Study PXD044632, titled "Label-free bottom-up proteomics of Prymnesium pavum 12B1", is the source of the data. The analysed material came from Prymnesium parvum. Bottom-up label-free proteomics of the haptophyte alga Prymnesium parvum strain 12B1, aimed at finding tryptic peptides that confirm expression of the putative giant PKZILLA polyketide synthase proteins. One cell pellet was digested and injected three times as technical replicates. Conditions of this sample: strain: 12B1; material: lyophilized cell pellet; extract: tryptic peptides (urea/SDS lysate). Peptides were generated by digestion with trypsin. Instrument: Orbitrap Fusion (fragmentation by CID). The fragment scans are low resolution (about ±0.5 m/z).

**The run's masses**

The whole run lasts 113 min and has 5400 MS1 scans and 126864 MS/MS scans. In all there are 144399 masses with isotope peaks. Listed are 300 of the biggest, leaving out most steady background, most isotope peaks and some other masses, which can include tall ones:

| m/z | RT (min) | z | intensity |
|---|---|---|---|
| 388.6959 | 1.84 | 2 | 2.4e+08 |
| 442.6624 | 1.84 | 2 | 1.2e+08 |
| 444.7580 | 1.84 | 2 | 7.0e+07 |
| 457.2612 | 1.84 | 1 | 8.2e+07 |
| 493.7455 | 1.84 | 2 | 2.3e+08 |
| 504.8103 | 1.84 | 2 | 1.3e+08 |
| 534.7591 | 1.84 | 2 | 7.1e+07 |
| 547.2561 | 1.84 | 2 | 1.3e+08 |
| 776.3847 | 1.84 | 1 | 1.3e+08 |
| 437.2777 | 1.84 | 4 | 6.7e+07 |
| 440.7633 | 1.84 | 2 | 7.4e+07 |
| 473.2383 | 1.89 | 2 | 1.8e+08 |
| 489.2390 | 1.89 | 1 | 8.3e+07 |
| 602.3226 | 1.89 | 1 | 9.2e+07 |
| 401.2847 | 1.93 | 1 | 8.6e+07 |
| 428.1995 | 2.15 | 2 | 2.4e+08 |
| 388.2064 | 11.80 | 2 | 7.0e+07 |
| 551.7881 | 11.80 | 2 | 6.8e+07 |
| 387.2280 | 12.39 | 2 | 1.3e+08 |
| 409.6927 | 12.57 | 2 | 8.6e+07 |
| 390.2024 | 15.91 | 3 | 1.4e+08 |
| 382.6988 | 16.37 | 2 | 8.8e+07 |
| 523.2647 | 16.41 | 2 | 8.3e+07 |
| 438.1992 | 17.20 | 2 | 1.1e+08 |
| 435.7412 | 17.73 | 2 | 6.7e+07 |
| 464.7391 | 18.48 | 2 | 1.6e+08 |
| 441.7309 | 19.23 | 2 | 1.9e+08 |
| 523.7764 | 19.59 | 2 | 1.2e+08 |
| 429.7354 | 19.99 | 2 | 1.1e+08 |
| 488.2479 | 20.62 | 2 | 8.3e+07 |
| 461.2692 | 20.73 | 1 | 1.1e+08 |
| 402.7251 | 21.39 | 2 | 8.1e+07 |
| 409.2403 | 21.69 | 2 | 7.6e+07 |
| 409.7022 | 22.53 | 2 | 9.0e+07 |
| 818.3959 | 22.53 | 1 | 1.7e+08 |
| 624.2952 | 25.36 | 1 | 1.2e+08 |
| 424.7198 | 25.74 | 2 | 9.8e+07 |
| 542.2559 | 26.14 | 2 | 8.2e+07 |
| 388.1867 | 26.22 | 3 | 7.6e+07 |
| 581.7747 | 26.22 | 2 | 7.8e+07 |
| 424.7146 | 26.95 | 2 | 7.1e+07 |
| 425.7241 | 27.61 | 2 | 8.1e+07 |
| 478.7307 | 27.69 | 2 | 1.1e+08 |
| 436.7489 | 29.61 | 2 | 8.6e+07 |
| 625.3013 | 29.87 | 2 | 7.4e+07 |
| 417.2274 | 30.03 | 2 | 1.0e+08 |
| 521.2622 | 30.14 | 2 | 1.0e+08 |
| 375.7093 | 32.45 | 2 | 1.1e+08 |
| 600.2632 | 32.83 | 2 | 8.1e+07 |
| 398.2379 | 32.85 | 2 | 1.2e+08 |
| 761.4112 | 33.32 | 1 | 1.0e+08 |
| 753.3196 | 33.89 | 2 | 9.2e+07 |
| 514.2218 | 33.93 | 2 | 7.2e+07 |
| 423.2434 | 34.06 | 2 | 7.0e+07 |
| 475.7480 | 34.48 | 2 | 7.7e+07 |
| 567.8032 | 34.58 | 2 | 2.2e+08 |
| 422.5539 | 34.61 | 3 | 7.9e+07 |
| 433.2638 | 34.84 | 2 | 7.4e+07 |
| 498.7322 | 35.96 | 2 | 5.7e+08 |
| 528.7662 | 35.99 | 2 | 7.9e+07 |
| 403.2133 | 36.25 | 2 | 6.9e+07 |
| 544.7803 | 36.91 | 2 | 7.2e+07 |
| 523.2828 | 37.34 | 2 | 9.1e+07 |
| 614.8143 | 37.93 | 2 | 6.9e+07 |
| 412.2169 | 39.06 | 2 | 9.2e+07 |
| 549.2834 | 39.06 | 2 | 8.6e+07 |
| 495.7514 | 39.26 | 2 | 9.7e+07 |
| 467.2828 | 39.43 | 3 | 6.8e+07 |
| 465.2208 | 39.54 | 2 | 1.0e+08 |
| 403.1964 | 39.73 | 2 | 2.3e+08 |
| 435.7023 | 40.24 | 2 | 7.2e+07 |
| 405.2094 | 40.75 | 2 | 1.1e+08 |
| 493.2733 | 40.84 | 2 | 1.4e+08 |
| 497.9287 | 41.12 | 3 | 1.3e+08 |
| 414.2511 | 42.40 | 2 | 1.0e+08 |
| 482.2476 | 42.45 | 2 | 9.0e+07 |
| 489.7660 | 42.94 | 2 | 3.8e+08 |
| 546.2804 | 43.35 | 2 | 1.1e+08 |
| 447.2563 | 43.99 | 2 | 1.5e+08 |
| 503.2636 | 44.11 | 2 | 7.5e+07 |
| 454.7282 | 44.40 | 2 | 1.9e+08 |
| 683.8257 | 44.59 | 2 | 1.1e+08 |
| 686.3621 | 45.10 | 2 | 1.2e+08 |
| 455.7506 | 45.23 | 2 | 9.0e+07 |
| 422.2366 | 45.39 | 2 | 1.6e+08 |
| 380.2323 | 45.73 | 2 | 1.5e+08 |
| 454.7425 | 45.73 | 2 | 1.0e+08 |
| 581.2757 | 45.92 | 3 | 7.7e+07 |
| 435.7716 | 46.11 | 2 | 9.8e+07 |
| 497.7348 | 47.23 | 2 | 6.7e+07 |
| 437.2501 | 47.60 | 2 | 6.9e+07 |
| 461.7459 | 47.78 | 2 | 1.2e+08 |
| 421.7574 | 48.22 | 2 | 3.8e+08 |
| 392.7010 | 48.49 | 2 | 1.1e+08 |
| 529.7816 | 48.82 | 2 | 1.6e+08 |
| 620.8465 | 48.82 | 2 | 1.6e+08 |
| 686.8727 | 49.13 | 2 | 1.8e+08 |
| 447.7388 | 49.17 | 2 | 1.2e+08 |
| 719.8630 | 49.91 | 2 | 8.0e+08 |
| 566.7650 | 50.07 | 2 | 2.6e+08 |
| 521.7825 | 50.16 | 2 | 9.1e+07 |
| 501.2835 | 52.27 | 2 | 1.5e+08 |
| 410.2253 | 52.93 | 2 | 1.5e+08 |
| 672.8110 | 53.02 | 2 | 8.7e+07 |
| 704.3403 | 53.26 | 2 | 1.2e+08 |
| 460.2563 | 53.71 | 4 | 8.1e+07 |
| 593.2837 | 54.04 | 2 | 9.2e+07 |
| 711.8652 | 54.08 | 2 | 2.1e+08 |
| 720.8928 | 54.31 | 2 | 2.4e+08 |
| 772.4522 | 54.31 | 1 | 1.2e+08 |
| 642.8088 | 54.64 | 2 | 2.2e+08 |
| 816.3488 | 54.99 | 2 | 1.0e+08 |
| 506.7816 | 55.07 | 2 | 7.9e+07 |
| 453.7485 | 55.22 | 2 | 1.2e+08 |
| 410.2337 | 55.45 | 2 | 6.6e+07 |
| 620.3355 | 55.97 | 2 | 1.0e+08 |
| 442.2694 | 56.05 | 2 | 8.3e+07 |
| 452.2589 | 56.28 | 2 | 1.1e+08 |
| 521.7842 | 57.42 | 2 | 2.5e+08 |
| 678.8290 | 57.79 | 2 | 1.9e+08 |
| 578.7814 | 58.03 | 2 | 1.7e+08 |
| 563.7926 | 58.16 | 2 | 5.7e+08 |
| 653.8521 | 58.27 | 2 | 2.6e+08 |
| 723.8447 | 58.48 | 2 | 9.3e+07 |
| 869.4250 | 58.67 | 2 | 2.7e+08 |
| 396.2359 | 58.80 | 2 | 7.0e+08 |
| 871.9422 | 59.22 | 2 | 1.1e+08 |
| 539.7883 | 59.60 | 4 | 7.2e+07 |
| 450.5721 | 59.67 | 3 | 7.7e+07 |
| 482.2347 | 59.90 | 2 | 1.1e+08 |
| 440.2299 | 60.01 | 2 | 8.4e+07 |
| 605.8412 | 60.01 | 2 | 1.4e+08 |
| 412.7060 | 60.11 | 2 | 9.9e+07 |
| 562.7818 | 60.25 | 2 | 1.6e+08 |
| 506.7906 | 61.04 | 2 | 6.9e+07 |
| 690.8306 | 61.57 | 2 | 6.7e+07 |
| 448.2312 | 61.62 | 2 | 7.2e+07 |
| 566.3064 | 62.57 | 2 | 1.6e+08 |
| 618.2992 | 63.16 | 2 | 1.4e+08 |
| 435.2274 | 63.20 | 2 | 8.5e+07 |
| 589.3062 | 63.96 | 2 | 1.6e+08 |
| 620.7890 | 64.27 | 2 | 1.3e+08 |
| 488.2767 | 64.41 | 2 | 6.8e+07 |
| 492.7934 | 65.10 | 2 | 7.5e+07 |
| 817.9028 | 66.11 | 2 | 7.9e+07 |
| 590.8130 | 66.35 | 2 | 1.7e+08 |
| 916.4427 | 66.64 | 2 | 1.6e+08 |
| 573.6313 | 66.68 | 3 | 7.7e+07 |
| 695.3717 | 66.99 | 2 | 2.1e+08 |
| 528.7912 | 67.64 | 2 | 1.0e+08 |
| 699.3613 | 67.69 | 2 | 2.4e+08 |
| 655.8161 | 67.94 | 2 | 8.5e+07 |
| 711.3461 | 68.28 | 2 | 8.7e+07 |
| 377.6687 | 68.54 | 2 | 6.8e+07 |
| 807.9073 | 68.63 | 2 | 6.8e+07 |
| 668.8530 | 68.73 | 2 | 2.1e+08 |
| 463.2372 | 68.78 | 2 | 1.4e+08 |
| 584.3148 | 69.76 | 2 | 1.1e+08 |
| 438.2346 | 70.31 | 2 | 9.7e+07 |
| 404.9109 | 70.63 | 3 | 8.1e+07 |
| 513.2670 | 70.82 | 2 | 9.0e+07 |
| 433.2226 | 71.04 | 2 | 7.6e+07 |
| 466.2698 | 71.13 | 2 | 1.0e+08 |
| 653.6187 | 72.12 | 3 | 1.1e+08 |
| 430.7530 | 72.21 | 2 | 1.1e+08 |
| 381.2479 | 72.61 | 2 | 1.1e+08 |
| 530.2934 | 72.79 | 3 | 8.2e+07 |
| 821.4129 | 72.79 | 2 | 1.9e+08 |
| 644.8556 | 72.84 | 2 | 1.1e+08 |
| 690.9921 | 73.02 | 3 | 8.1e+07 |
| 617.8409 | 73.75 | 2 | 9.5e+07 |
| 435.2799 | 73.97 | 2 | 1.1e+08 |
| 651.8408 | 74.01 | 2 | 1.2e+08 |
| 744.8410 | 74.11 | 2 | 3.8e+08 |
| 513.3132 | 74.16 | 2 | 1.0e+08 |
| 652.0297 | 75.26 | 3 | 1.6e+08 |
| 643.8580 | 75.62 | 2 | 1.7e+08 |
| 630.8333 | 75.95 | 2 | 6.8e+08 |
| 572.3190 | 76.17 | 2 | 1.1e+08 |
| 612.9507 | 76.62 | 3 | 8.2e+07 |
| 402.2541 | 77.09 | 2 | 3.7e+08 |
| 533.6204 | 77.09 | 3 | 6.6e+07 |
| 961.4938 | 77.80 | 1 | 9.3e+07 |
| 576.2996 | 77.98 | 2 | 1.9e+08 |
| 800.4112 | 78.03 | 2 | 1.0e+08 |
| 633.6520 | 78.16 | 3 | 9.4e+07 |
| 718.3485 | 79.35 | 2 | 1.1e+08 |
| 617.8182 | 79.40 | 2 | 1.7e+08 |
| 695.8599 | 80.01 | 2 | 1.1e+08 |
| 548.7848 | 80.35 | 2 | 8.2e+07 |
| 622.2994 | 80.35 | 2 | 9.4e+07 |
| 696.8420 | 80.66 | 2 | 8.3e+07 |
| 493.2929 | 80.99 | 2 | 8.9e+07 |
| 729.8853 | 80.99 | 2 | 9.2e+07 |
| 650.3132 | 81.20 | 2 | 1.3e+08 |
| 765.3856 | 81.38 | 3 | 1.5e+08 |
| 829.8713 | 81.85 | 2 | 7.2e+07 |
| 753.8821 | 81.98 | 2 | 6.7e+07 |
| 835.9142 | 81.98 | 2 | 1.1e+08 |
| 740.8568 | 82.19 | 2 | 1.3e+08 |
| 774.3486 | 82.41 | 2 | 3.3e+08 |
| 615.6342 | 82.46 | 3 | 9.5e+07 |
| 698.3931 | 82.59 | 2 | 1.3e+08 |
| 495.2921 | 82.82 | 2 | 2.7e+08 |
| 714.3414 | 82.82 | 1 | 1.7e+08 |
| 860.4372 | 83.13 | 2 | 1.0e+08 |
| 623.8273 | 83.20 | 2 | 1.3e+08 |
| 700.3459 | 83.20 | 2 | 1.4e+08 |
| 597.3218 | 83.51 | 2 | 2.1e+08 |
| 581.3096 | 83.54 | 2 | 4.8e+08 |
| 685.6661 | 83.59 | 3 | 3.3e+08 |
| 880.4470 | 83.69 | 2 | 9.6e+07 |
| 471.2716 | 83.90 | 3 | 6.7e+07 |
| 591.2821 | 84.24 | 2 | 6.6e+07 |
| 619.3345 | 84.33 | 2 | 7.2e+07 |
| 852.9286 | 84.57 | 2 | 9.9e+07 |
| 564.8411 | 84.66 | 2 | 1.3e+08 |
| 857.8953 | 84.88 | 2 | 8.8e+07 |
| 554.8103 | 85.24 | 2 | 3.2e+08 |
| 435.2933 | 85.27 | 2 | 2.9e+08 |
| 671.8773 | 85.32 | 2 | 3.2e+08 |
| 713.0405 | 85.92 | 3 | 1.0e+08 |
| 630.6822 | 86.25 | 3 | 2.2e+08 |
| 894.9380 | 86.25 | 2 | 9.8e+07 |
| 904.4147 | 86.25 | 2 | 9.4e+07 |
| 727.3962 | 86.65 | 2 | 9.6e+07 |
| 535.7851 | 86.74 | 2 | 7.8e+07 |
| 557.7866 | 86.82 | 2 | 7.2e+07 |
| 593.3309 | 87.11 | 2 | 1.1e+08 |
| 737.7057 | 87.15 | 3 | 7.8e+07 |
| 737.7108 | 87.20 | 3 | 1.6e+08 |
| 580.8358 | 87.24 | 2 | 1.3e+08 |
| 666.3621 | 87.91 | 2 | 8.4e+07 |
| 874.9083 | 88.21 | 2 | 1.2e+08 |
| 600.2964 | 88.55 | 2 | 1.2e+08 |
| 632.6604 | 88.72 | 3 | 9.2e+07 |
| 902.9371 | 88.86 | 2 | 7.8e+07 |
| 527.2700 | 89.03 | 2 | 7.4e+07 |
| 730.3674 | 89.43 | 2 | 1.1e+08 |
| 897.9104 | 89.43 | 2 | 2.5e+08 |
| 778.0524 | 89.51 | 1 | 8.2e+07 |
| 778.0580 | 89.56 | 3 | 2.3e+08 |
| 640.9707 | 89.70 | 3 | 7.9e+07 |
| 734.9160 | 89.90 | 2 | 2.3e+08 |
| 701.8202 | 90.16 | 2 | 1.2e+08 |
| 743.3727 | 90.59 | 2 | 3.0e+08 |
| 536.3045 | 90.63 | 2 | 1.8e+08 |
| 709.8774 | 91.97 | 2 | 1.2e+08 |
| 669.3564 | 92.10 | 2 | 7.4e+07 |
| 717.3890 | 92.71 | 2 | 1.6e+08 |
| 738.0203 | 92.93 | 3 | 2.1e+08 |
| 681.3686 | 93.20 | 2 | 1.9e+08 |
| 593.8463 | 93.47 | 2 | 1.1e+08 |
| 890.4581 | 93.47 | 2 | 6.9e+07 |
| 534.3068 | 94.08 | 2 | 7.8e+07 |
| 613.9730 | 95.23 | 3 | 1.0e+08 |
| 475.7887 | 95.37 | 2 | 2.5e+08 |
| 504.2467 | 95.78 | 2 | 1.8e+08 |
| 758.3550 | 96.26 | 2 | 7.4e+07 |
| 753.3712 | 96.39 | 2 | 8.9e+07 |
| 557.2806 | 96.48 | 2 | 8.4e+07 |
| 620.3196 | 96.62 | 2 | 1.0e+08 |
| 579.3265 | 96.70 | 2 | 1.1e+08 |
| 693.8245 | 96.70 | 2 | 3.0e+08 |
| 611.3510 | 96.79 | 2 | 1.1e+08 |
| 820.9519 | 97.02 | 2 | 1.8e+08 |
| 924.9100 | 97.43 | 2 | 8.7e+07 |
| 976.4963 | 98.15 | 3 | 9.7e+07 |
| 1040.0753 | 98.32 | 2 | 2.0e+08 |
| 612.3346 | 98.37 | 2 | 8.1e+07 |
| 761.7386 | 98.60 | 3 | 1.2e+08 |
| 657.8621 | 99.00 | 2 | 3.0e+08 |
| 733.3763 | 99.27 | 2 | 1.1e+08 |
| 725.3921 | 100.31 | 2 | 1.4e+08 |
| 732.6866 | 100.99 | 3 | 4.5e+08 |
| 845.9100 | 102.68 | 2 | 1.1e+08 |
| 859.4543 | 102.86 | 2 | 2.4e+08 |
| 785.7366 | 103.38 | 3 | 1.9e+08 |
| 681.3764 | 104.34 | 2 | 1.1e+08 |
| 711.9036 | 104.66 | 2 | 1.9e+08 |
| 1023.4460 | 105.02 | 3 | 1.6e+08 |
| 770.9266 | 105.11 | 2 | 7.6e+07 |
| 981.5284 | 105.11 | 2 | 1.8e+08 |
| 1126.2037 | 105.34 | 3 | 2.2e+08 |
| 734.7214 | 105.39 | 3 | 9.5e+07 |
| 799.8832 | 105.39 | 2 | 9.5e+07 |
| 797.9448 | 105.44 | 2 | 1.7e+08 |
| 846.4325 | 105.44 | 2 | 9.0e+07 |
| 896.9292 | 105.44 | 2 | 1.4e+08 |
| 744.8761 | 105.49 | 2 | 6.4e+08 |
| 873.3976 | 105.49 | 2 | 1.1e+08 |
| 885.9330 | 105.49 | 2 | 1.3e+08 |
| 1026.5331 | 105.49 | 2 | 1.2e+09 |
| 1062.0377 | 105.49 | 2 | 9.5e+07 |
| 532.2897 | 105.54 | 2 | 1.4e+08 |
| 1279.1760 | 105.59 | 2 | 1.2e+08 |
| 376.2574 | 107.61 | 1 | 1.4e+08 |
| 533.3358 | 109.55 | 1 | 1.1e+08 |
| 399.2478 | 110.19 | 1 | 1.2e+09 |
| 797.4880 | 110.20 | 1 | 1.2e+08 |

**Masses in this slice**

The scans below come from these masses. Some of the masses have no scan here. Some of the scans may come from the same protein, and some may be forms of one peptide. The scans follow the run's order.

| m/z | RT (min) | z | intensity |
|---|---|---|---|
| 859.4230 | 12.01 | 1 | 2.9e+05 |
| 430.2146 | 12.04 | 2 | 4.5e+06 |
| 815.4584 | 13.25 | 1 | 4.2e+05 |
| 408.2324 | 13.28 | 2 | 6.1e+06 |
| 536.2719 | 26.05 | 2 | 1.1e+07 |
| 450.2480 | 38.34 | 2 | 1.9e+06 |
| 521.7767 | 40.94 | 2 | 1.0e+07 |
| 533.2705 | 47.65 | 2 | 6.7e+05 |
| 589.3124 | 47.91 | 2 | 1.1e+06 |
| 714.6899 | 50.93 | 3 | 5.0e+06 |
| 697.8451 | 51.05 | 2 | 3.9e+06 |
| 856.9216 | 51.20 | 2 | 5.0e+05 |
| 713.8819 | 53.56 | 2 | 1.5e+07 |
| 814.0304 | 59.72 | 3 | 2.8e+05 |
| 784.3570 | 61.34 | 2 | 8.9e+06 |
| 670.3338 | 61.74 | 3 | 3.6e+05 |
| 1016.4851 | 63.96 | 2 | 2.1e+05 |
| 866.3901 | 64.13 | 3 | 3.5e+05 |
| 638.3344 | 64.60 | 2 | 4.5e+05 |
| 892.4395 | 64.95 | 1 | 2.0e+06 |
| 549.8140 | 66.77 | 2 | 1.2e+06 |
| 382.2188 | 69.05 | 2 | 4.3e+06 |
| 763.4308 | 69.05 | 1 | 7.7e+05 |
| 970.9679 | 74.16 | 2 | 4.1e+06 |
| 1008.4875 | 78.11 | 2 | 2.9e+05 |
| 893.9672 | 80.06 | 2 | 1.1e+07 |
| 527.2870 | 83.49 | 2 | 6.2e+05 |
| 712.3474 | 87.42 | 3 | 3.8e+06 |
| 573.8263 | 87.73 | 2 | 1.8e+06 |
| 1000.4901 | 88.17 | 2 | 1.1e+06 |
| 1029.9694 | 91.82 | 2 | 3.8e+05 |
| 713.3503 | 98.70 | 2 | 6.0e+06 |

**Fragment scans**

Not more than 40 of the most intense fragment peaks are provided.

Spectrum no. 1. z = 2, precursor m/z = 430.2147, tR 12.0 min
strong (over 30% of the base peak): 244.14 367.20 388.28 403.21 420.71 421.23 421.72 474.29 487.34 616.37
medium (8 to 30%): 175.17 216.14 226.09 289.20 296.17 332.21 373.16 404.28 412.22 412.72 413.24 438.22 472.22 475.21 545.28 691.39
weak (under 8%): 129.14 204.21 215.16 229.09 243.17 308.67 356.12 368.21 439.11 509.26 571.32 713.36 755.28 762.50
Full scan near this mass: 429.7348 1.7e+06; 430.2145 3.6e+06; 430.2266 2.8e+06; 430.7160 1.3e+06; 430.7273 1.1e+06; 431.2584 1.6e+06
Peaks accounted for:
175.17: y_1 +R
289.20: y_2 +N
388.28: y_3 +V
487.34: y_4 +V
616.37: y_5 +E
308.67: y_5²⁺
244.14: b_2 +NE
373.16: b_3 +E
472.22: b_4 +V
571.32: b_5 +V
226.09: b_2-H2O
356.12: b_3-NH3
216.14: a_2
421.23: precursor-H2O²⁺
Ranking:
#1 NEEVVNR	99%
Source protein: P-type Ca(2+) transporter (AB1Y20_021595, A0AB34JMQ3)

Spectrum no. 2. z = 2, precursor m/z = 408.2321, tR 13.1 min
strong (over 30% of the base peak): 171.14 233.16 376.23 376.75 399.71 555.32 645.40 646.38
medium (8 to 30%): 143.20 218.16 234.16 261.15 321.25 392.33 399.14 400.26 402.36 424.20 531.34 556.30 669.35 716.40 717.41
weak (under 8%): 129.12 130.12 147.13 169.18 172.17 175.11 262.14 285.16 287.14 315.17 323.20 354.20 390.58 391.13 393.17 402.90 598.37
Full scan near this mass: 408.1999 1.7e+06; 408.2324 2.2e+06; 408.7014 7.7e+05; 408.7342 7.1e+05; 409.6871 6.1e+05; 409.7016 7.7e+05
Peaks accounted for:
147.13: y_1 +K
218.16: y_2 +A
402.36: y_4 +AI
531.34: y_5 +E
645.40: y_6 +N
323.20: y_6²⁺
716.40: y_7 +A
171.14: b_2 +VA
285.16: b_3 +N
598.37: b_6 +EAI
669.35: b_7 +A
129.12: y_1-H2O
130.12: y_1-NH3
143.20: a_2
399.71: precursor-H2O²⁺
Ranking:
#1 VANEAIAK	99%
Source protein: P-type Ca(2+) transporter (AB1Y20_021595, A0AB34JMQ3)

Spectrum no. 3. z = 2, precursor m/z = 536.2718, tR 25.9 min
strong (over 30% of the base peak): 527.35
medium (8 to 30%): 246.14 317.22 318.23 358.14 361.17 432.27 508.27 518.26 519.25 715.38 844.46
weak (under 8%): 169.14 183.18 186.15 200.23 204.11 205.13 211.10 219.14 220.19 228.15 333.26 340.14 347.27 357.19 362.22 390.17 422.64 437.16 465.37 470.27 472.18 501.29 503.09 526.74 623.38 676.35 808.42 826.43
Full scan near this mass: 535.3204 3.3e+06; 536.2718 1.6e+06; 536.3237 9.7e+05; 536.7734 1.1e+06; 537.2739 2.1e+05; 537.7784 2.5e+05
Peaks accounted for:
246.14: y_2 +AR
361.17: y_3 +D
432.27: y_4 +A
519.25: y_5 +S
715.38: y_7 +PV
358.14: y_7²⁺
844.46: y_8 +E
357.19: b_3 +QVE
501.29: y_5-H2O
211.10: b_2-NH3
340.14: b_3-NH3
437.16: b_4-NH3
623.38: b_6-NH3
808.42: b_8-H2O
200.23: a_2
527.35: precursor-H2O²⁺
362.22: y_3 M+1
Ranking:
#1 QVEPVSADAR	99%
Source protein: P-type Ca(2+) transporter (AB1Y20_021595, A0AB34JMQ3)

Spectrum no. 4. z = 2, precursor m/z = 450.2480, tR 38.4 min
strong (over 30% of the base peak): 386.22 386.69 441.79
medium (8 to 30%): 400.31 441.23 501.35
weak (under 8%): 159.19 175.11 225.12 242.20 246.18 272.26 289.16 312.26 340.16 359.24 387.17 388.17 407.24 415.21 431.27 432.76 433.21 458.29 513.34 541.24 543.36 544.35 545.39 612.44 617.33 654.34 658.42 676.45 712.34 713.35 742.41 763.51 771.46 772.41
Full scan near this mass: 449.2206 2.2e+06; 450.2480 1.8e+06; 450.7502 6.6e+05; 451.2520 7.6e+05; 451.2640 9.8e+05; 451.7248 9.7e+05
Peaks accounted for:
175.11: y_1 +R
246.18: y_2 +A
359.24: y_3 +L
458.29: y_4 +V
545.39: y_5 +S
771.46: y_7 +PE
386.22: y_7²⁺
541.24: b_6
654.34: b_7 +L
772.41: y_7 M+1
Ranking:
#1 GAPESVLAR	99%
Source protein: P-type Ca(2+) transporter (AB1Y20_021595, A0AB34JMQ3)

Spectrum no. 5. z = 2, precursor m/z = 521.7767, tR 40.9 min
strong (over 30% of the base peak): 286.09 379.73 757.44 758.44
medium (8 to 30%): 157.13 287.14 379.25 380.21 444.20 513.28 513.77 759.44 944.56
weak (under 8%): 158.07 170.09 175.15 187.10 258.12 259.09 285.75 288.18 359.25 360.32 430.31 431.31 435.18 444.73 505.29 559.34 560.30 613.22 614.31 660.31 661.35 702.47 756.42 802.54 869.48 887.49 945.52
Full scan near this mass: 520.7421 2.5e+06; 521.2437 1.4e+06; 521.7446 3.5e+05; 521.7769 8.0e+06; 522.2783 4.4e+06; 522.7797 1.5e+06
Peaks accounted for:
175.15: y_1 +R
288.18: y_2 +L
359.25: y_3 +A
430.31: y_4 +A
559.34: y_5 +E
660.31: y_6 +T
757.44: y_7 +P
379.25: y_7²⁺
444.20: y_8²⁺ +E
157.13: b_2 +VG
286.09: b_3 +E
613.22: b_6 +PTE
869.48: y_8-NH3
258.12: a_3
Ranking:
#1 VGEPTEAALR	99%
Source protein: P-type Ca(2+) transporter (AB1Y20_021595, A0AB34JMQ3)

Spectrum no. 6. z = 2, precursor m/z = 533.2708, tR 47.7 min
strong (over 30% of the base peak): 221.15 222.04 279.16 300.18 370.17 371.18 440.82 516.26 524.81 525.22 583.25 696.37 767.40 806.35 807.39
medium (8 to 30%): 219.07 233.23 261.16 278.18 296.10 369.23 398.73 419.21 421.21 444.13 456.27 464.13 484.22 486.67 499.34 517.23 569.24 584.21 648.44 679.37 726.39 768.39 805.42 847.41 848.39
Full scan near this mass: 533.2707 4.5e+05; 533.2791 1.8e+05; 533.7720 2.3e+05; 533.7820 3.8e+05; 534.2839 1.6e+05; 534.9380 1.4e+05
Peaks accounted for: no assignments
Ranking: none found

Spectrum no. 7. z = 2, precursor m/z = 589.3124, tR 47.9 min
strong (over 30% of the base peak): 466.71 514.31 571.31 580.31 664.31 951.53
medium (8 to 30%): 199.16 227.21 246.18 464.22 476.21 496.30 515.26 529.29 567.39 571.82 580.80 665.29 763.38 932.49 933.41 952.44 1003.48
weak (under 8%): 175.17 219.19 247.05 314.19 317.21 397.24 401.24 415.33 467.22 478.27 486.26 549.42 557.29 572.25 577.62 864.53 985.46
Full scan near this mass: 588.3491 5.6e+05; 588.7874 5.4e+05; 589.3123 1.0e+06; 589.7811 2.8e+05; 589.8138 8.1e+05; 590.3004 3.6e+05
Peaks accounted for:
175.17: y_1 +R
246.18: y_2 +A
317.21: y_3 +A
464.22: y_4 +M[Oxidation]
664.31: y_6 +AE
763.38: y_7 +V
864.53: y_8 +T
951.53: y_9 +S
476.21: y_9²⁺
227.21: b_2 +IL
314.19: b_3 +S
415.33: b_4 +T
514.31: b_5 +V
932.49: b_9
1003.48: b_10 +A
467.22: y_9-H2O²⁺
397.24: b_4-H2O
496.30: b_5-H2O
567.39: b_6-H2O
985.46: b_10-H2O
199.16: a_2
486.26: a_5
557.29: a_6
580.31: precursor-H2O²⁺
515.26: b_5 M+1
665.29: y_6 M+1
952.44: y_9 M+1
Ranking:
#1 ILSTVAEM[Oxidation]AAR	99%
Source protein: P-type Ca(2+) transporter (AB1Y20_021595, A0AB34JMQ3)

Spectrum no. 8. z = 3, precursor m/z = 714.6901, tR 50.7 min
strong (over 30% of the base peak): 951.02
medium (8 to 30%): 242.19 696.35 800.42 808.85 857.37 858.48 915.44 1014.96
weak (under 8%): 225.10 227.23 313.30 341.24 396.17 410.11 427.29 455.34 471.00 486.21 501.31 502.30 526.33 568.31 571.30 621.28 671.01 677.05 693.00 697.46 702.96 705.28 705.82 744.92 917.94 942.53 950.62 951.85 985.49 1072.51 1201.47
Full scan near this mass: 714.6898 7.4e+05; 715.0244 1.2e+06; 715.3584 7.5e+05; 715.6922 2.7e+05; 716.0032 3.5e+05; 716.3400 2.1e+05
Peaks accounted for:
744.92: y_14²⁺
808.85: y_15²⁺ +Q
915.44: y_17²⁺ +NV
951.02: y_18²⁺ +A
1014.96: y_19²⁺ +Q
242.19: b_2 +IQ
313.30: b_3 +A
526.33: b_5 +NV
225.10: b_2-NH3
Ranking:
#1 IQANVQAASEDDEKTPLGQK	90%
Source protein: P-type Ca(2+) transporter (AB1Y20_021595, A0AB34JMQ3)

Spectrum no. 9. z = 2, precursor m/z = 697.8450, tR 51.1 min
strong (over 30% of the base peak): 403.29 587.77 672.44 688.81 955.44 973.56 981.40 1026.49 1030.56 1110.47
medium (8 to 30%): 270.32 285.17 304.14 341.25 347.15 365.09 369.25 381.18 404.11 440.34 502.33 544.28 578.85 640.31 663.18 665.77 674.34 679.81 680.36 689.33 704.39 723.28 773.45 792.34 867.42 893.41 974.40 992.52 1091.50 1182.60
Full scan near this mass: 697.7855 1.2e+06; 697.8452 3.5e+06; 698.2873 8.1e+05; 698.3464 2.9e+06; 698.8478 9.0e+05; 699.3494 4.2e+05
Peaks accounted for:
663.18: y_6
792.34: y_7 +E
955.44: y_8 +Y
1026.49: y_9 +A
1182.60: y_11 +GV
270.32: b_3 +VIG
369.25: b_4 +V
440.34: b_5 +A
341.25: a_4
704.39: a_7
688.81: precursor-H2O²⁺
Ranking:
#1 VIGVAYEQDGSTR	99%
Source protein: Cytochrome b5 heme-binding domain-containing protein (AB1Y20_001337, A0AB34KB47)

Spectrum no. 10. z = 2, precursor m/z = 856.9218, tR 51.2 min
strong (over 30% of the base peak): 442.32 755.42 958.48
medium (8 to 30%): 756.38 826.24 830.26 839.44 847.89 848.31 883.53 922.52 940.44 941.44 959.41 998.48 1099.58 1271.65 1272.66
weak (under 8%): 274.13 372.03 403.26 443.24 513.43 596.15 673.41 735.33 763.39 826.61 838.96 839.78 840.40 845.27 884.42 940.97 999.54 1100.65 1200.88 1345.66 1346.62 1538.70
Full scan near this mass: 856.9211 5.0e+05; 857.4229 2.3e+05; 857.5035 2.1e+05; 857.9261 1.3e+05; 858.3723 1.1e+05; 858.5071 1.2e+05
Peaks accounted for:
274.13: y_2 +VR
755.42: y_7
826.61: y_8 +A
883.53: y_9 +G
998.48: y_10 +D
1099.58: y_11 +T
513.43: b_6
830.26: b_9 +TTD
958.48: b_11 +GA
1538.70: b_17
940.44: b_11-H2O
442.32: y_4 or b_5
1271.65: y_13 or b_14
847.89: precursor-H2O²⁺
756.38: y_7 M+1
884.42: y_9 M+1
959.41: b_11 M+1
999.54: y_10 M+1
1100.65: y_11 M+1
Ranking:
#1 LGEAAATTDGAPSEPAVR	99%
Source protein: Guanine nucleotide-binding protein subunit beta-like protein (AB1Y20_016680, A0AB34IAR2)

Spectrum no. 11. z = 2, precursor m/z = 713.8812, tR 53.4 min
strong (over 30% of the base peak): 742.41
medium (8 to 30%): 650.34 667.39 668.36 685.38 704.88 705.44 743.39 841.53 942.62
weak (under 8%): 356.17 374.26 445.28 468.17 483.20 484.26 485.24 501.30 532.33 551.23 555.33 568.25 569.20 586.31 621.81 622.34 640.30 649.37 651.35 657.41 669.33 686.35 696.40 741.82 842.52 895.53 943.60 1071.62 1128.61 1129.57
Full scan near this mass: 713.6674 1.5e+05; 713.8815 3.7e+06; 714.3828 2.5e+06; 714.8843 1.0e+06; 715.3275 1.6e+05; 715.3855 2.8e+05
Peaks accounted for:
374.26: y_3 +AQR
445.28: y_4 +A
532.33: y_5 +S
742.41: y_7 +PL
841.53: y_8 +V
942.62: y_9 +T
1071.62: y_10 +E
1128.61: y_11 +G
621.81: y_12²⁺ +N
485.24: b_5
586.31: b_6 +T
685.38: b_7 +V
895.53: b_9 +PL
468.17: b_5-NH3
569.20: b_6-NH3
667.39: b_7-H2O
668.36: b_7-NH3
704.88: precursor-H2O²⁺
669.33: b_7-NH3 M+1
686.35: b_7 M+1
743.39: y_7 M+1
842.52: y_8 M+1
943.60: y_9 M+1
1129.57: y_11 M+1
Ranking:
#1 LANGETVPLSAAQR	99%
Source protein: P-type Ca(2+) transporter (AB1Y20_021595, A0AB34JMQ3)

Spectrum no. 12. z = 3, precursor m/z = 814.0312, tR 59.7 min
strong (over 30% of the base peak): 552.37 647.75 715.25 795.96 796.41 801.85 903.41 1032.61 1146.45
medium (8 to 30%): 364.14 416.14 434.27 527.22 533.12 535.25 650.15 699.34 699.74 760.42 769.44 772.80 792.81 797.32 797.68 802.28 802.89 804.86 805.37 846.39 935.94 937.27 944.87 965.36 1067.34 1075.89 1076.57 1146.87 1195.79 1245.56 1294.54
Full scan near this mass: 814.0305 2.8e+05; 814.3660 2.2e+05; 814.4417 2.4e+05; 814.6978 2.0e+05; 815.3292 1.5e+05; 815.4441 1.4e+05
Peaks accounted for:
552.37: y_4
715.25: y_5 +Y
903.41: y_7 +ST
1032.61: y_8 +E
1146.45: y_9 +N
1245.56: y_10 +V
965.36: b_8
1294.54: b_11 +TEV
647.75: b_11²⁺
769.44: b_13²⁺ +NE
944.87: b_16²⁺ +STY
1075.89: b_18²⁺ +YV
535.25: y_4-NH3
760.42: b_13-H2O²⁺
935.94: b_16-H2O²⁺
Ranking:
#1 LVEEHNNETEVNESTYYVDR	90%
Source protein: TRPM SLOG domain-containing protein (AB1Y20_002054, A0AB34J7U3)

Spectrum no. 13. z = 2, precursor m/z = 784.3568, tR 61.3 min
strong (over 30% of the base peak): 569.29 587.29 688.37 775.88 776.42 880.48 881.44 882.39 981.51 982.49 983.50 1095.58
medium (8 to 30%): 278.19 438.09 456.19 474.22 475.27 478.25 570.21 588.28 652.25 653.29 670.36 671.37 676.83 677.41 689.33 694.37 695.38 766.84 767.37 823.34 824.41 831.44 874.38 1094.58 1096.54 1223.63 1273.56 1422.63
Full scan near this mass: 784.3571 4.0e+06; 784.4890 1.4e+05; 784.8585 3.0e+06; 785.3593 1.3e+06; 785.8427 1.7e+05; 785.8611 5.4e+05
Peaks accounted for:
278.19: y_2 +MK
478.25: y_4 +TV
694.37: y_6 +SE
823.34: y_7 +E
880.48: y_8 +G
981.51: y_9 +T
1094.58: y_10 +L
474.22: b_5
587.29: b_6 +L
688.37: b_7 +T
874.38: b_9 +GE
677.41: y_6-NH3
456.19: b_5-H2O
569.29: b_6-H2O
670.36: b_7-H2O
671.37: b_7-H2O M+1
Ranking:
#1 TDEGALTGESETVMK	99%
Source protein: P-type Ca(2+) transporter (AB1Y20_021595, A0AB34JMQ3)

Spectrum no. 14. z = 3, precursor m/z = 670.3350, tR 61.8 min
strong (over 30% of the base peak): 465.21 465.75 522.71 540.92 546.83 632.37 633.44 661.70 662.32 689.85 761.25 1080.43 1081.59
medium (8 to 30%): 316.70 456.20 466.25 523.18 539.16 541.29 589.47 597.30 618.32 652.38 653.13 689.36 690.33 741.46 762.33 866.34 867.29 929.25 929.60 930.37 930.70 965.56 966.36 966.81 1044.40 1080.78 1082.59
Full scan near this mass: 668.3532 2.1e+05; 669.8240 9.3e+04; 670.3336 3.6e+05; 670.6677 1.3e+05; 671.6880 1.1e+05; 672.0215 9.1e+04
Peaks accounted for:
632.37: y_6
316.70: y_6²⁺
761.25: y_7 +E
929.60: y_9 +PA
465.21: y_9²⁺
1044.40: y_10 +D
522.71: y_10²⁺
662.32: b_6
866.34: b_8 +GF
965.56: b_9 +V
1080.43: b_10 +D
540.92: b_10²⁺
589.47: b_11²⁺ +P
689.36: b_13²⁺ +AE
762.33: y_7 M+1
Ranking:
#1 VQVHPTGFVDPAEPEASTK	90%
Source protein: Cytochrome b5 heme-binding domain-containing protein (AB1Y20_001337, A0AB34KB47)

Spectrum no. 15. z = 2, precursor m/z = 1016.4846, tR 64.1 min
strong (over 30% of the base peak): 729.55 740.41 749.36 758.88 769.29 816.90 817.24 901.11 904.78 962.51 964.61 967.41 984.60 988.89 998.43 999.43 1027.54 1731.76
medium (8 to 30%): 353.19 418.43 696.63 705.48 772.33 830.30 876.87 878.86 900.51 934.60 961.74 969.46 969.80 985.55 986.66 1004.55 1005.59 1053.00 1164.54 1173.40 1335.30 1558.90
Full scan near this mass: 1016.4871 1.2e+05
Peaks accounted for:
769.29: y_7
967.41: y_9 +VV
729.55: y_13²⁺
830.30: y_15²⁺ +TT
817.24: b_8
1164.54: b_11 +M[Oxidation]TV
1731.76: b_16
Ranking:
#1 TGTLTTNQM[Oxidation]TVVSM[Oxidation]AYPGK	99%
Source protein: P-type Ca(2+) transporter (AB1Y20_021595, A0AB34JMQ3)

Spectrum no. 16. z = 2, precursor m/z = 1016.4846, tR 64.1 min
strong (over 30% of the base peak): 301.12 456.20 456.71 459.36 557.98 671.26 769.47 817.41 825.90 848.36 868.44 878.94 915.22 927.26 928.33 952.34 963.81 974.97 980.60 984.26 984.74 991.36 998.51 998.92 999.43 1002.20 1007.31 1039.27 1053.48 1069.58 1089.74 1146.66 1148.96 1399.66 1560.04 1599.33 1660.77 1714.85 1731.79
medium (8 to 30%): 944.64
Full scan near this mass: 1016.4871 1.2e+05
Same precursor as scan 15 and at about the same time. Shared peaks include scan 15's b_8, b_16 and y_7.
Peaks accounted for:
301.12: y_3 +PGK
769.47: y_7
868.44: y_8 +V
817.41: b_8
1731.79: b_16
456.20: b_5-H2O
671.26: b_7-H2O
1007.31: precursor-H2O²⁺
Ranking:
#1 TGTLTTNQM[Oxidation]TVVSM[Oxidation]AYPGK	60%
Source protein: P-type Ca(2+) transporter (AB1Y20_021595, A0AB34JMQ3), if the peptide is right

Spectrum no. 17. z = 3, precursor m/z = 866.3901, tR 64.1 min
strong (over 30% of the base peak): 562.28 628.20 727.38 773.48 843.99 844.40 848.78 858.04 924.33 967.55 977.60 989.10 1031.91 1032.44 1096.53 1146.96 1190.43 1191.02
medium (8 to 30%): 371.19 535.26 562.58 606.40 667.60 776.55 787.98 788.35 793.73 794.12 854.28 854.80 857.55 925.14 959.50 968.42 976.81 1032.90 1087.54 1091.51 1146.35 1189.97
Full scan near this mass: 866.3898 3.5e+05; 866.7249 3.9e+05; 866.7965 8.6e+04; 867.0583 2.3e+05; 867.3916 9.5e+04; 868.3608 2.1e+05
Peaks accounted for:
967.55: y_10
562.28: y_11²⁺ +R
727.38: y_14²⁺ +ELS
843.99: y_16²⁺ +AY
924.33: y_17²⁺ +C[Carbamidomethyl]
1032.44: y_19²⁺ +SE
1146.96: y_21²⁺ +TQ
1190.43: y_22²⁺ +S
793.73: y_22³⁺
535.26: b_5
968.42: y_10 M+1
Ranking:
#1 SMSTQSEC[Carbamidomethyl]AYELSRPNGGVAEAPR	90%
Source protein: EF-hand domain-containing protein (AB1Y20_011060, A0AB34IPB7)

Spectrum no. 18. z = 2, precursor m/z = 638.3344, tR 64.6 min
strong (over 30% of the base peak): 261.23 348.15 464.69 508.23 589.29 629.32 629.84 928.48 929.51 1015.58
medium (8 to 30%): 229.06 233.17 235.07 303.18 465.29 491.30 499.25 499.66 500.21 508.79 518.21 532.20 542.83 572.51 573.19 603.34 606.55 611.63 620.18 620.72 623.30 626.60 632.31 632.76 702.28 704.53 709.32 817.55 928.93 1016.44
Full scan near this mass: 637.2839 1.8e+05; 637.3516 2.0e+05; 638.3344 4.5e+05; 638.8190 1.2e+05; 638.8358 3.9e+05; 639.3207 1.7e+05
Peaks accounted for:
303.18: y_2 +QR
518.21: y_4 +NT
589.29: y_5 +A
702.28: y_6 +I
928.48: y_8 +PE
464.69: y_8²⁺
1015.58: y_9 +S
508.23: y_9²⁺
261.23: b_2 +LF
348.15: b_3 +S
233.17: a_2
629.32: precursor-H2O²⁺
1016.44: y_9 M+1
Ranking:
#1 LFSPEIANTQR	99%
Source protein: Cytochrome b5 heme-binding domain-containing protein (AB1Y20_001337, A0AB34KB47)

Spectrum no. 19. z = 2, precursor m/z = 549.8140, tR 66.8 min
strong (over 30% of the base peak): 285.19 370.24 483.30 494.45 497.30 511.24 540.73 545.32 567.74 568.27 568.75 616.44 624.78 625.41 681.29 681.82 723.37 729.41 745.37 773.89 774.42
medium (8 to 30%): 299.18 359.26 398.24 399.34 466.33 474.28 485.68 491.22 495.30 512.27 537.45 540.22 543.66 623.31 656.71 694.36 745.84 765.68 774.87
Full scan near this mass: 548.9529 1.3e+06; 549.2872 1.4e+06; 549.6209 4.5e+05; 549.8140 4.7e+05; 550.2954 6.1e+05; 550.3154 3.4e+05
Peaks accounted for:
359.26: y_3 +ALR
474.28: y_4 +D
545.32: y_5 +A
616.44: y_6 +A
729.41: y_7 +L
299.18: b_3 +LAN
370.24: b_4 +A
483.30: b_5 +L
625.41: b_7 +AA
466.33: b_5-NH3
540.73: precursor-H2O²⁺
Ranking:
#1 LANALAADALR	99%
Source protein: O-phosphoseryl-tRNA(Sec) selenium transferase (AB1Y20_007399, A0AB34IX07)

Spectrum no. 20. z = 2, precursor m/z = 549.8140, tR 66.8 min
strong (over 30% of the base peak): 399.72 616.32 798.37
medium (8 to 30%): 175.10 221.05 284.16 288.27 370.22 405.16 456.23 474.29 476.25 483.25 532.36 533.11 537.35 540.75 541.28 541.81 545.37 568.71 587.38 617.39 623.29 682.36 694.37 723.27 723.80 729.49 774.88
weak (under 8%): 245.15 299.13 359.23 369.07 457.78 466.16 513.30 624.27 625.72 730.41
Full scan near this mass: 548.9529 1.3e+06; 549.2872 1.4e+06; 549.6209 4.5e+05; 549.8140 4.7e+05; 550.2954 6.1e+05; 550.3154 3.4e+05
Same precursor as scan 19 and at about the same time. Recurring here: scan 19's b_3, b_4, b_5, y_3, y_4, y_5, y_6 and y_7.
Peaks accounted for:
175.10: y_1 +R
288.27: y_2 +L
359.23: y_3 +A
474.29: y_4 +D
545.37: y_5 +A
616.32: y_6 +A
729.49: y_7 +L
457.78: y_9²⁺ +NA
299.13: b_3 +LAN
370.22: b_4 +A
483.25: b_5 +L
456.23: y_4-H2O
466.16: b_5-NH3
537.35: b_6-NH3
540.75: precursor-H2O²⁺
617.39: y_6 M+1
730.41: y_7 M+1
Ranking:
#1 LANALAADALR	99%
Source protein: O-phosphoseryl-tRNA(Sec) selenium transferase (AB1Y20_007399, A0AB34IX07)

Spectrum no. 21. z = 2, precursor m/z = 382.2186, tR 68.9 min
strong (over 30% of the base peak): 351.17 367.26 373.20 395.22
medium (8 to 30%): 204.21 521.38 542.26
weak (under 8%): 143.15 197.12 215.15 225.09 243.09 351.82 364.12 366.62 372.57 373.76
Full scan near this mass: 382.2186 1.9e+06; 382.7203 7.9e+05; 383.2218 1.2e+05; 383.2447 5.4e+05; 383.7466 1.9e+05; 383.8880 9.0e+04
Peaks accounted for:
204.21: y_2 +GK
351.17: y_3 +F
521.38: y_5 +GI
243.09: b_2 +EI
225.09: b_2-H2O
395.22: b_4-H2O
542.26: b_5-H2O
215.15: a_2
373.20: precursor-H2O²⁺
Ranking:
#1 EIGIFGK	99%
Source protein: P-type Ca(2+) transporter (AB1Y20_021595, A0AB34JMQ3)

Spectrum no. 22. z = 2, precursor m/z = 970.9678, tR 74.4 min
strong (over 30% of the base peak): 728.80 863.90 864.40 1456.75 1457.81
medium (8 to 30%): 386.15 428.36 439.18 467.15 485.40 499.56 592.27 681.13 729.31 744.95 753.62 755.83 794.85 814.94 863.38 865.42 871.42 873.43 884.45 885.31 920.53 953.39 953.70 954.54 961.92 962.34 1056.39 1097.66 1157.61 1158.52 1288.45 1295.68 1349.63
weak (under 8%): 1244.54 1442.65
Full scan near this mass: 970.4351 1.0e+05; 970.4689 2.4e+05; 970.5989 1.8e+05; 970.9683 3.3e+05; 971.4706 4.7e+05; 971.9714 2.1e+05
Peaks accounted for:
428.36: y_4
884.45: y_9
1157.61: y_12 +TGD
1456.75: y_15 +PAM
728.80: y_15²⁺
871.42: y_18²⁺ +GEV
386.15: b_4
485.40: b_5 +V
1442.65: b_15
467.15: b_5-H2O
961.92: precursor-H2O²⁺
885.31: y_9 M+1
1158.52: y_12 M+1
1457.81: y_15 M+1
Ranking:
#1 QAGEVPAMTGDGVNDAPALK	99%
Source protein: P-type Ca(2+) transporter (AB1Y20_021595, A0AB34JMQ3)

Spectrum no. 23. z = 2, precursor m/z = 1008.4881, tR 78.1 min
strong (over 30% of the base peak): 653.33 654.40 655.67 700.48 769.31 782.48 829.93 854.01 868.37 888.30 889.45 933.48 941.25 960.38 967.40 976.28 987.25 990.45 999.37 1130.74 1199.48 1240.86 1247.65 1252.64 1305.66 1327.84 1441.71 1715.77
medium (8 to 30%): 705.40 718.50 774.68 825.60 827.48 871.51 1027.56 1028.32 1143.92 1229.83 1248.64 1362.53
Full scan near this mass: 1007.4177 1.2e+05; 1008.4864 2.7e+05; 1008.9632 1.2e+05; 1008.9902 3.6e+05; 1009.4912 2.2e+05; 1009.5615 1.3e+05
Against scan 15, this peptide measures about 15.99 Da lighter. Shared peaks include scan 15's y_7 and y_9. Moved by the same mass: that scan's b_16 to 1715.77.
Peaks accounted for:
769.31: y_7
868.37: y_8 +V
967.40: y_9 +V
1199.48: y_11 +MT
1327.84: y_12 +Q
1441.71: y_13 +N
1247.65: b_12
1715.77: b_16
1229.83: b_12-H2O
999.37: precursor-H2O²⁺
1248.64: b_12 M+1
Ranking:
#1 TGTLTTNQMTVVSM[Oxidation]AYPGK	90%
Source protein: P-type Ca(2+) transporter (AB1Y20_021595, A0AB34JMQ3)

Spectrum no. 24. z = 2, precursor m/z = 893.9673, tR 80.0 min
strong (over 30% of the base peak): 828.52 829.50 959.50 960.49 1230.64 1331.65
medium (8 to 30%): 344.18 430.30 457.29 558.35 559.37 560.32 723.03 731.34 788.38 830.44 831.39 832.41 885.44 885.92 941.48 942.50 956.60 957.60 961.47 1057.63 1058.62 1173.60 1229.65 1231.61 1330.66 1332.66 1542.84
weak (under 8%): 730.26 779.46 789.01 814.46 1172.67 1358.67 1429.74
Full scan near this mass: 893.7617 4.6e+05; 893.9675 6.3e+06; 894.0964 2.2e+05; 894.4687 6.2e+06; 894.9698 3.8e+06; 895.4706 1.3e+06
Peaks accounted for:
430.30: y_4
559.37: y_5 +E
731.34: y_7 +TA
828.52: y_8 +P
956.60: y_9 +Q
1057.63: y_10 +T
1172.67: y_11 +D
1229.65: y_12 +G
1330.66: y_13 +T
788.38: y_15²⁺ +MI
344.18: b_3 +VIM
457.29: b_4 +I
558.35: b_5 +T
730.26: b_7 +GD
959.50: b_9 +TQ
814.46: b_8-NH3
941.48: b_9-H2O
942.50: b_9-NH3
Ranking:
#1 VIMITGDTQPTAEAIAR	99%
Source protein: P-type Ca(2+) transporter (AB1Y20_021595, A0AB34JMQ3)

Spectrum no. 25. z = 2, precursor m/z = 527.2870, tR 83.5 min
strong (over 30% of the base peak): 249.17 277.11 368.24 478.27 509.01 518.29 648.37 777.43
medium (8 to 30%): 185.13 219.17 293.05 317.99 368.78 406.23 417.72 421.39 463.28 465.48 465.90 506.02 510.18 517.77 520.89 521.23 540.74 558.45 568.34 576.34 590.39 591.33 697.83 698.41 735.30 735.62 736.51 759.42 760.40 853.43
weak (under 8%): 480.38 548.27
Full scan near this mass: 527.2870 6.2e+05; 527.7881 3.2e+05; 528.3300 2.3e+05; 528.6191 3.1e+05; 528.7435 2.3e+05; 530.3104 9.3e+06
Peaks accounted for:
421.39: y_3 +FVR
478.27: y_4 +G
591.33: y_5 +L
648.37: y_6 +G
777.43: y_7 +E
277.11: b_2 +LY
406.23: b_3 +E
463.28: b_4 +G
576.34: b_5 +L
759.42: y_7-H2O
760.40: y_7-NH3
249.17: a_2
548.27: a_5
518.29: precursor-H2O²⁺
Ranking:
#1 LYEGLGFVR	99%
Source protein: N-acetyltransferase domain-containing protein (AB1Y20_009811, A0AB34K6E9)

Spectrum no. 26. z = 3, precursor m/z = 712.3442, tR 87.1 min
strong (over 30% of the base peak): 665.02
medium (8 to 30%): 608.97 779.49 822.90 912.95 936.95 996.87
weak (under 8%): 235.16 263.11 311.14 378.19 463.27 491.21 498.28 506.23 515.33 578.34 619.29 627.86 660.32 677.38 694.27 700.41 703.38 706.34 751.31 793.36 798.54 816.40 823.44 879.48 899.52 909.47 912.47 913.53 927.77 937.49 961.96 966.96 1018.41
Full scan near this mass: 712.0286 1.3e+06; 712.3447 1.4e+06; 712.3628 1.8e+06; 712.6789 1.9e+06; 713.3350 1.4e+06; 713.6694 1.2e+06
Peaks accounted for:
627.86: y_12²⁺
677.38: y_13²⁺ +V
779.49: y_15²⁺ +GF
822.90: y_16²⁺ +S
936.95: y_18²⁺ +DL
263.11: b_2 +VY
378.19: b_3 +D
491.21: b_4 +L
578.34: b_5 +S
235.16: a_2
Ranking:
#1 VYDLSGFVDEHPAGAESITK	99%
Source protein: Cytochrome b5 heme-binding domain-containing protein (AB1Y20_001337, A0AB34KB47)

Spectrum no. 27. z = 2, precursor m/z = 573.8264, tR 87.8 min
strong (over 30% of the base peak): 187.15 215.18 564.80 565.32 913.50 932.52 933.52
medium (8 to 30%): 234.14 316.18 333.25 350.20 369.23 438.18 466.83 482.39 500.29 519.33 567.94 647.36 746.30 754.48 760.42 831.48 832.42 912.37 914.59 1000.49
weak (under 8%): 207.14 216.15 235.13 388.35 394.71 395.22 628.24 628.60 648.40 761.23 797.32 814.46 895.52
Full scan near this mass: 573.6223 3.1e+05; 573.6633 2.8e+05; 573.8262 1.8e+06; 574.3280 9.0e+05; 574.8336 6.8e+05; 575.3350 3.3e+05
Peaks accounted for:
234.14: y_2 +SK
333.25: y_3 +V
519.33: y_4 +W
647.36: y_5 +Q
760.42: y_6 +L
831.48: y_7 +A
932.52: y_8 +T
466.83: y_8²⁺
215.18: b_2 +TL
316.18: b_3 +T
500.29: b_5 +AL
628.24: b_6 +Q
913.50: b_8 +WV
1000.49: b_9 +S
369.23: b_4-H2O
482.39: b_5-H2O
797.32: b_7-NH3
895.52: b_8-H2O
187.15: a_2
564.80: precursor-H2O²⁺
648.40: y_5 M+1
761.23: y_6 M+1
832.42: y_7 M+1
914.59: b_8 M+1
933.52: y_8 M+1
Ranking:
#1 TLTALQWVSK	99%
Source protein: Uncharacterized protein (AB1Y20_006499, A0AB34IXM1)

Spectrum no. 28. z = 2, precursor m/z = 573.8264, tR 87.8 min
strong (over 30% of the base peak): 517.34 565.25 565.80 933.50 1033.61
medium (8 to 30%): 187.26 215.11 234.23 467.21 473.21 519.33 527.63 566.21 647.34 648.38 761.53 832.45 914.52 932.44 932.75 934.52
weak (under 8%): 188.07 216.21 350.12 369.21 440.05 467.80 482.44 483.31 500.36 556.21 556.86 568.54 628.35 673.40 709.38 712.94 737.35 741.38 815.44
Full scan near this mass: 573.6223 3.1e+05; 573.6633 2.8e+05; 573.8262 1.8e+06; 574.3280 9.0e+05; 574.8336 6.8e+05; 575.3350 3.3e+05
The same precursor as scan 27 and at about the same time. Recurring here: scan 27's b_2, b_5, b_6, y_2, y_4, y_5, y_8 and y_8²⁺.
Peaks accounted for:
234.23: y_2 +SK
519.33: y_4 +WV
647.34: y_5 +Q
932.44: y_8 +TAL
467.21: y_8²⁺
215.11: b_2 +TL
500.36: b_5 +TAL
628.35: b_6 +Q
914.52: y_8-H2O
369.21: b_4-H2O
482.44: b_5-H2O
187.26: a_2
565.25: precursor-H2O²⁺
565.80: precursor-NH3²⁺
Ranking:
#1 TLTALQWVSK	90%
Source protein: Uncharacterized protein (AB1Y20_006499, A0AB34IXM1)

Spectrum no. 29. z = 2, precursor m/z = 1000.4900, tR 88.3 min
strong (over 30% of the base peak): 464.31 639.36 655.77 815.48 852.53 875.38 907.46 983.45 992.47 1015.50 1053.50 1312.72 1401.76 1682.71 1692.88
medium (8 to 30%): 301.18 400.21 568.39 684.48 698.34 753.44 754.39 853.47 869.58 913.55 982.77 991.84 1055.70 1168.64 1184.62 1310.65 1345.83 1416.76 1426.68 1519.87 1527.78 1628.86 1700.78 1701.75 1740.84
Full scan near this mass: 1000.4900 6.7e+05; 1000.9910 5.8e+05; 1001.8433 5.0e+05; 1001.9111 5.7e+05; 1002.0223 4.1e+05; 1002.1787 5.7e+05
Peaks accounted for:
301.18: y_3 +PGK
464.31: y_4 +Y
753.44: y_7 +SMA
852.53: y_8 +V
1740.84: y_16
1519.87: b_15-NH3
991.84: precursor-H2O²⁺
992.47: precursor-NH3²⁺
853.47: y_8 M+1
Ranking:
#1 TGTLTTNQMTVVSMAYPGK	90%
Source protein: P-type Ca(2+) transporter (AB1Y20_021595, A0AB34JMQ3)

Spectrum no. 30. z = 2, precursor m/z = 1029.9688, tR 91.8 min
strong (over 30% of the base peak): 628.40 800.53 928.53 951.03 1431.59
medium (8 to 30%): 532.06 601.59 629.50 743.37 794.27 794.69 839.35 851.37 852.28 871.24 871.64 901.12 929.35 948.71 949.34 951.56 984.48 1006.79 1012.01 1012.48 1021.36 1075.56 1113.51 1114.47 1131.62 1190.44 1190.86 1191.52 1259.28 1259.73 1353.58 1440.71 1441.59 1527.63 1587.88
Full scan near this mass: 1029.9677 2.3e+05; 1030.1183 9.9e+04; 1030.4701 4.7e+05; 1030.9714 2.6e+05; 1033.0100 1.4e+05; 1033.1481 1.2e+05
Peaks accounted for:
628.40: y_6
743.37: y_7 +D
800.53: y_8 +G
871.24: y_9 +A
928.53: y_10 +G
1075.56: y_11 +F
1190.44: y_12 +D
1353.58: y_13 +Y
1440.71: y_14 +S
1527.63: y_15 +S
951.03: y_18²⁺ +PYL
532.06: b_5
984.48: b_9
1131.62: b_10 +F
1259.73: b_12 +GA
1431.59: b_14 +GD
851.37: b_8-H2O
1113.51: b_10-H2O
629.50: y_6 M+1
852.28: b_8-H2O M+1
929.35: y_10 M+1
1114.47: b_10-H2O M+1
1441.59: y_14 M+1
Ranking:
#1 GTPYLSSYDFGAGDPEAGVR	99%
Source protein: Cytochrome b5 heme-binding domain-containing protein (AB1Y20_001337, A0AB34KB47)

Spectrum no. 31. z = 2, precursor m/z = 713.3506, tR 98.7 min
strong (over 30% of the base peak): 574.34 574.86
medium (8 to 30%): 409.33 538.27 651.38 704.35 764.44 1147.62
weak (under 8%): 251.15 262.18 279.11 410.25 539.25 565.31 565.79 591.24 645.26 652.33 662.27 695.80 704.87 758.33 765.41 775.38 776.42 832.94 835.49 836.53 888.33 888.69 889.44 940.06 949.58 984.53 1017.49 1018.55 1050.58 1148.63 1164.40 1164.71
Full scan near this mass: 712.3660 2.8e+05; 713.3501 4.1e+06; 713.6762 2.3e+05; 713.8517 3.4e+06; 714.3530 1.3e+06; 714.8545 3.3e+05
Peaks accounted for:
262.18: y_2 +SR
538.27: y_4 +EF
651.38: y_5 +L
764.44: y_6 +I
835.49: y_7 +A
949.58: y_8 +N
1050.58: y_9 +T
1147.62: y_10 +P
574.34: y_10²⁺
279.11: b_2 +DY
591.24: b_5 +PTN
662.27: b_6 +A
775.38: b_7 +I
888.33: b_8 +L
1017.49: b_9 +E
565.31: y_10-H2O²⁺
645.26: b_6-NH3
758.33: b_7-NH3
251.15: a_2
409.33: y_3 or y_7-H2O²⁺
704.35: precursor-H2O²⁺
539.25: y_4 M+1
652.33: y_5 M+1
765.41: y_6 M+1
776.42: b_7 M+1
836.53: y_7 M+1
1018.55: b_9 M+1
1148.63: y_10 M+1
Ranking:
#1 DYPTNAILEFSR	99%
Source protein: P-type Ca(2+) transporter (AB1Y20_021595, A0AB34JMQ3)

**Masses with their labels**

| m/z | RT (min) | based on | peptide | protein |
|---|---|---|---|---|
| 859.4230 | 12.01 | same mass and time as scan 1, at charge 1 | NEEVVNR | P-type Ca(2+) transporter (A0AB34JMQ3) |
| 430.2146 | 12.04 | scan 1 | NEEVVNR | P-type Ca(2+) transporter (A0AB34JMQ3) |
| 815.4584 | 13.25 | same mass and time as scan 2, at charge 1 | VANEAIAK | P-type Ca(2+) transporter (A0AB34JMQ3) |
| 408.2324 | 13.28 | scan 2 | VANEAIAK | P-type Ca(2+) transporter (A0AB34JMQ3) |
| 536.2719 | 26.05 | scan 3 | QVEPVSADAR | P-type Ca(2+) transporter (A0AB34JMQ3) |
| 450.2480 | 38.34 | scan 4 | GAPESVLAR | P-type Ca(2+) transporter (A0AB34JMQ3) |
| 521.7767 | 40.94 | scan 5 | VGEPTEAALR | P-type Ca(2+) transporter (A0AB34JMQ3) |
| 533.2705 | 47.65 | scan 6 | unknown | - |
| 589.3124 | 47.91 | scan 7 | ILSTVAEM[Oxidation]AAR | P-type Ca(2+) transporter (A0AB34JMQ3) |
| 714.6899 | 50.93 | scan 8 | IQANVQAASEDDEKTPLGQK | P-type Ca(2+) transporter (A0AB34JMQ3) |
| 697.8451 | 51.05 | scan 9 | VIGVAYEQDGSTR | Cytochrome b5 heme-binding domain-containing protein (A0AB34KB47) |
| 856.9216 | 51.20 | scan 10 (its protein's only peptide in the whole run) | LGEAAATTDGAPSEPAVR | Guanine nucleotide-binding protein subunit beta-like protein (A0AB34IAR2) (rests on one peptide) |
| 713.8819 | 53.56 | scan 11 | LANGETVPLSAAQR | P-type Ca(2+) transporter (A0AB34JMQ3) |
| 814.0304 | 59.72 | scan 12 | LVEEHNNETEVNESTYYVDR | TRPM SLOG domain-containing protein (A0AB34J7U3) |
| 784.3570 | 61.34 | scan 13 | TDEGALTGESETVMK | P-type Ca(2+) transporter (A0AB34JMQ3) |
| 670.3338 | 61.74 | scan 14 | VQVHPTGFVDPAEPEASTK | Cytochrome b5 heme-binding domain-containing protein (A0AB34KB47) |
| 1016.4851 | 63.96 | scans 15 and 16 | TGTLTTNQM[Oxidation]TVVSM[Oxidation]AYPGK | P-type Ca(2+) transporter (A0AB34JMQ3) |
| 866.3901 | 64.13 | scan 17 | SMSTQSEC[Carbamidomethyl]AYELSRPNGGVAEAPR | EF-hand domain-containing protein (A0AB34IPB7) |
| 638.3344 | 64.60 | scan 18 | LFSPEIANTQR | Cytochrome b5 heme-binding domain-containing protein (A0AB34KB47) |
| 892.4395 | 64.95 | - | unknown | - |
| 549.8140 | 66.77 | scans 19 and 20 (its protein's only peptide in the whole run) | LANALAADALR | O-phosphoseryl-tRNA(Sec) selenium transferase (A0AB34IX07) (rests on one peptide) |
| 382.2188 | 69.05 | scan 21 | EIGIFGK | P-type Ca(2+) transporter (A0AB34JMQ3) |
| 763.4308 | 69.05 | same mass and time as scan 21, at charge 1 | EIGIFGK | P-type Ca(2+) transporter (A0AB34JMQ3) |
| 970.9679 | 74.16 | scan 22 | QAGEVPAMTGDGVNDAPALK | P-type Ca(2+) transporter (A0AB34JMQ3) |
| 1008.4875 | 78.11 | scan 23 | TGTLTTNQMTVVSM[Oxidation]AYPGK | P-type Ca(2+) transporter (A0AB34JMQ3) |
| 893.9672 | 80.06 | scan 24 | VIMITGDTQPTAEAIAR | P-type Ca(2+) transporter (A0AB34JMQ3) |
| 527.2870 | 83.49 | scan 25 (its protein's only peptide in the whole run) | LYEGLGFVR | N-acetyltransferase domain-containing protein (A0AB34K6E9) (rests on one peptide) |
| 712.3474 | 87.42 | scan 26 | VYDLSGFVDEHPAGAESITK | Cytochrome b5 heme-binding domain-containing protein (A0AB34KB47) |
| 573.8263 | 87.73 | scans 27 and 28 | TLTALQWVSK | Uncharacterized protein (A0AB34IXM1) |
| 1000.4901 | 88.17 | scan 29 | TGTLTTNQMTVVSMAYPGK | P-type Ca(2+) transporter (A0AB34JMQ3) |
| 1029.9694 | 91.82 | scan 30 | GTPYLSSYDFGAGDPEAGVR | Cytochrome b5 heme-binding domain-containing protein (A0AB34KB47) |
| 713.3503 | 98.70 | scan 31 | DYPTNAILEFSR | P-type Ca(2+) transporter (A0AB34JMQ3) |

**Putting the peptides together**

- Scans 1, 2, 3, 4, 5, 7, 8, 11, 13, 15, 21, 22, 23, 24, 29 and 31: 14 peptides of P-type Ca(2+) transporter (AB1Y20_021595, A0AB34JMQ3). These scans cover residues 220-244, 279-298, 398-416, 471-480, 503-522, 558-566, 572-585, 588-598, 671-701 and 746-765 of its 1084 residues. Scan 16 may belong here too.
- Scans 9, 14, 18, 26 and 30: 5 peptides of Cytochrome b5 heme-binding domain-containing protein (AB1Y20_001337, A0AB34KB47). These scans cover residues 279-298, 422-432, 719-731, 794-812 and 1080-1099 of its 1132 residues.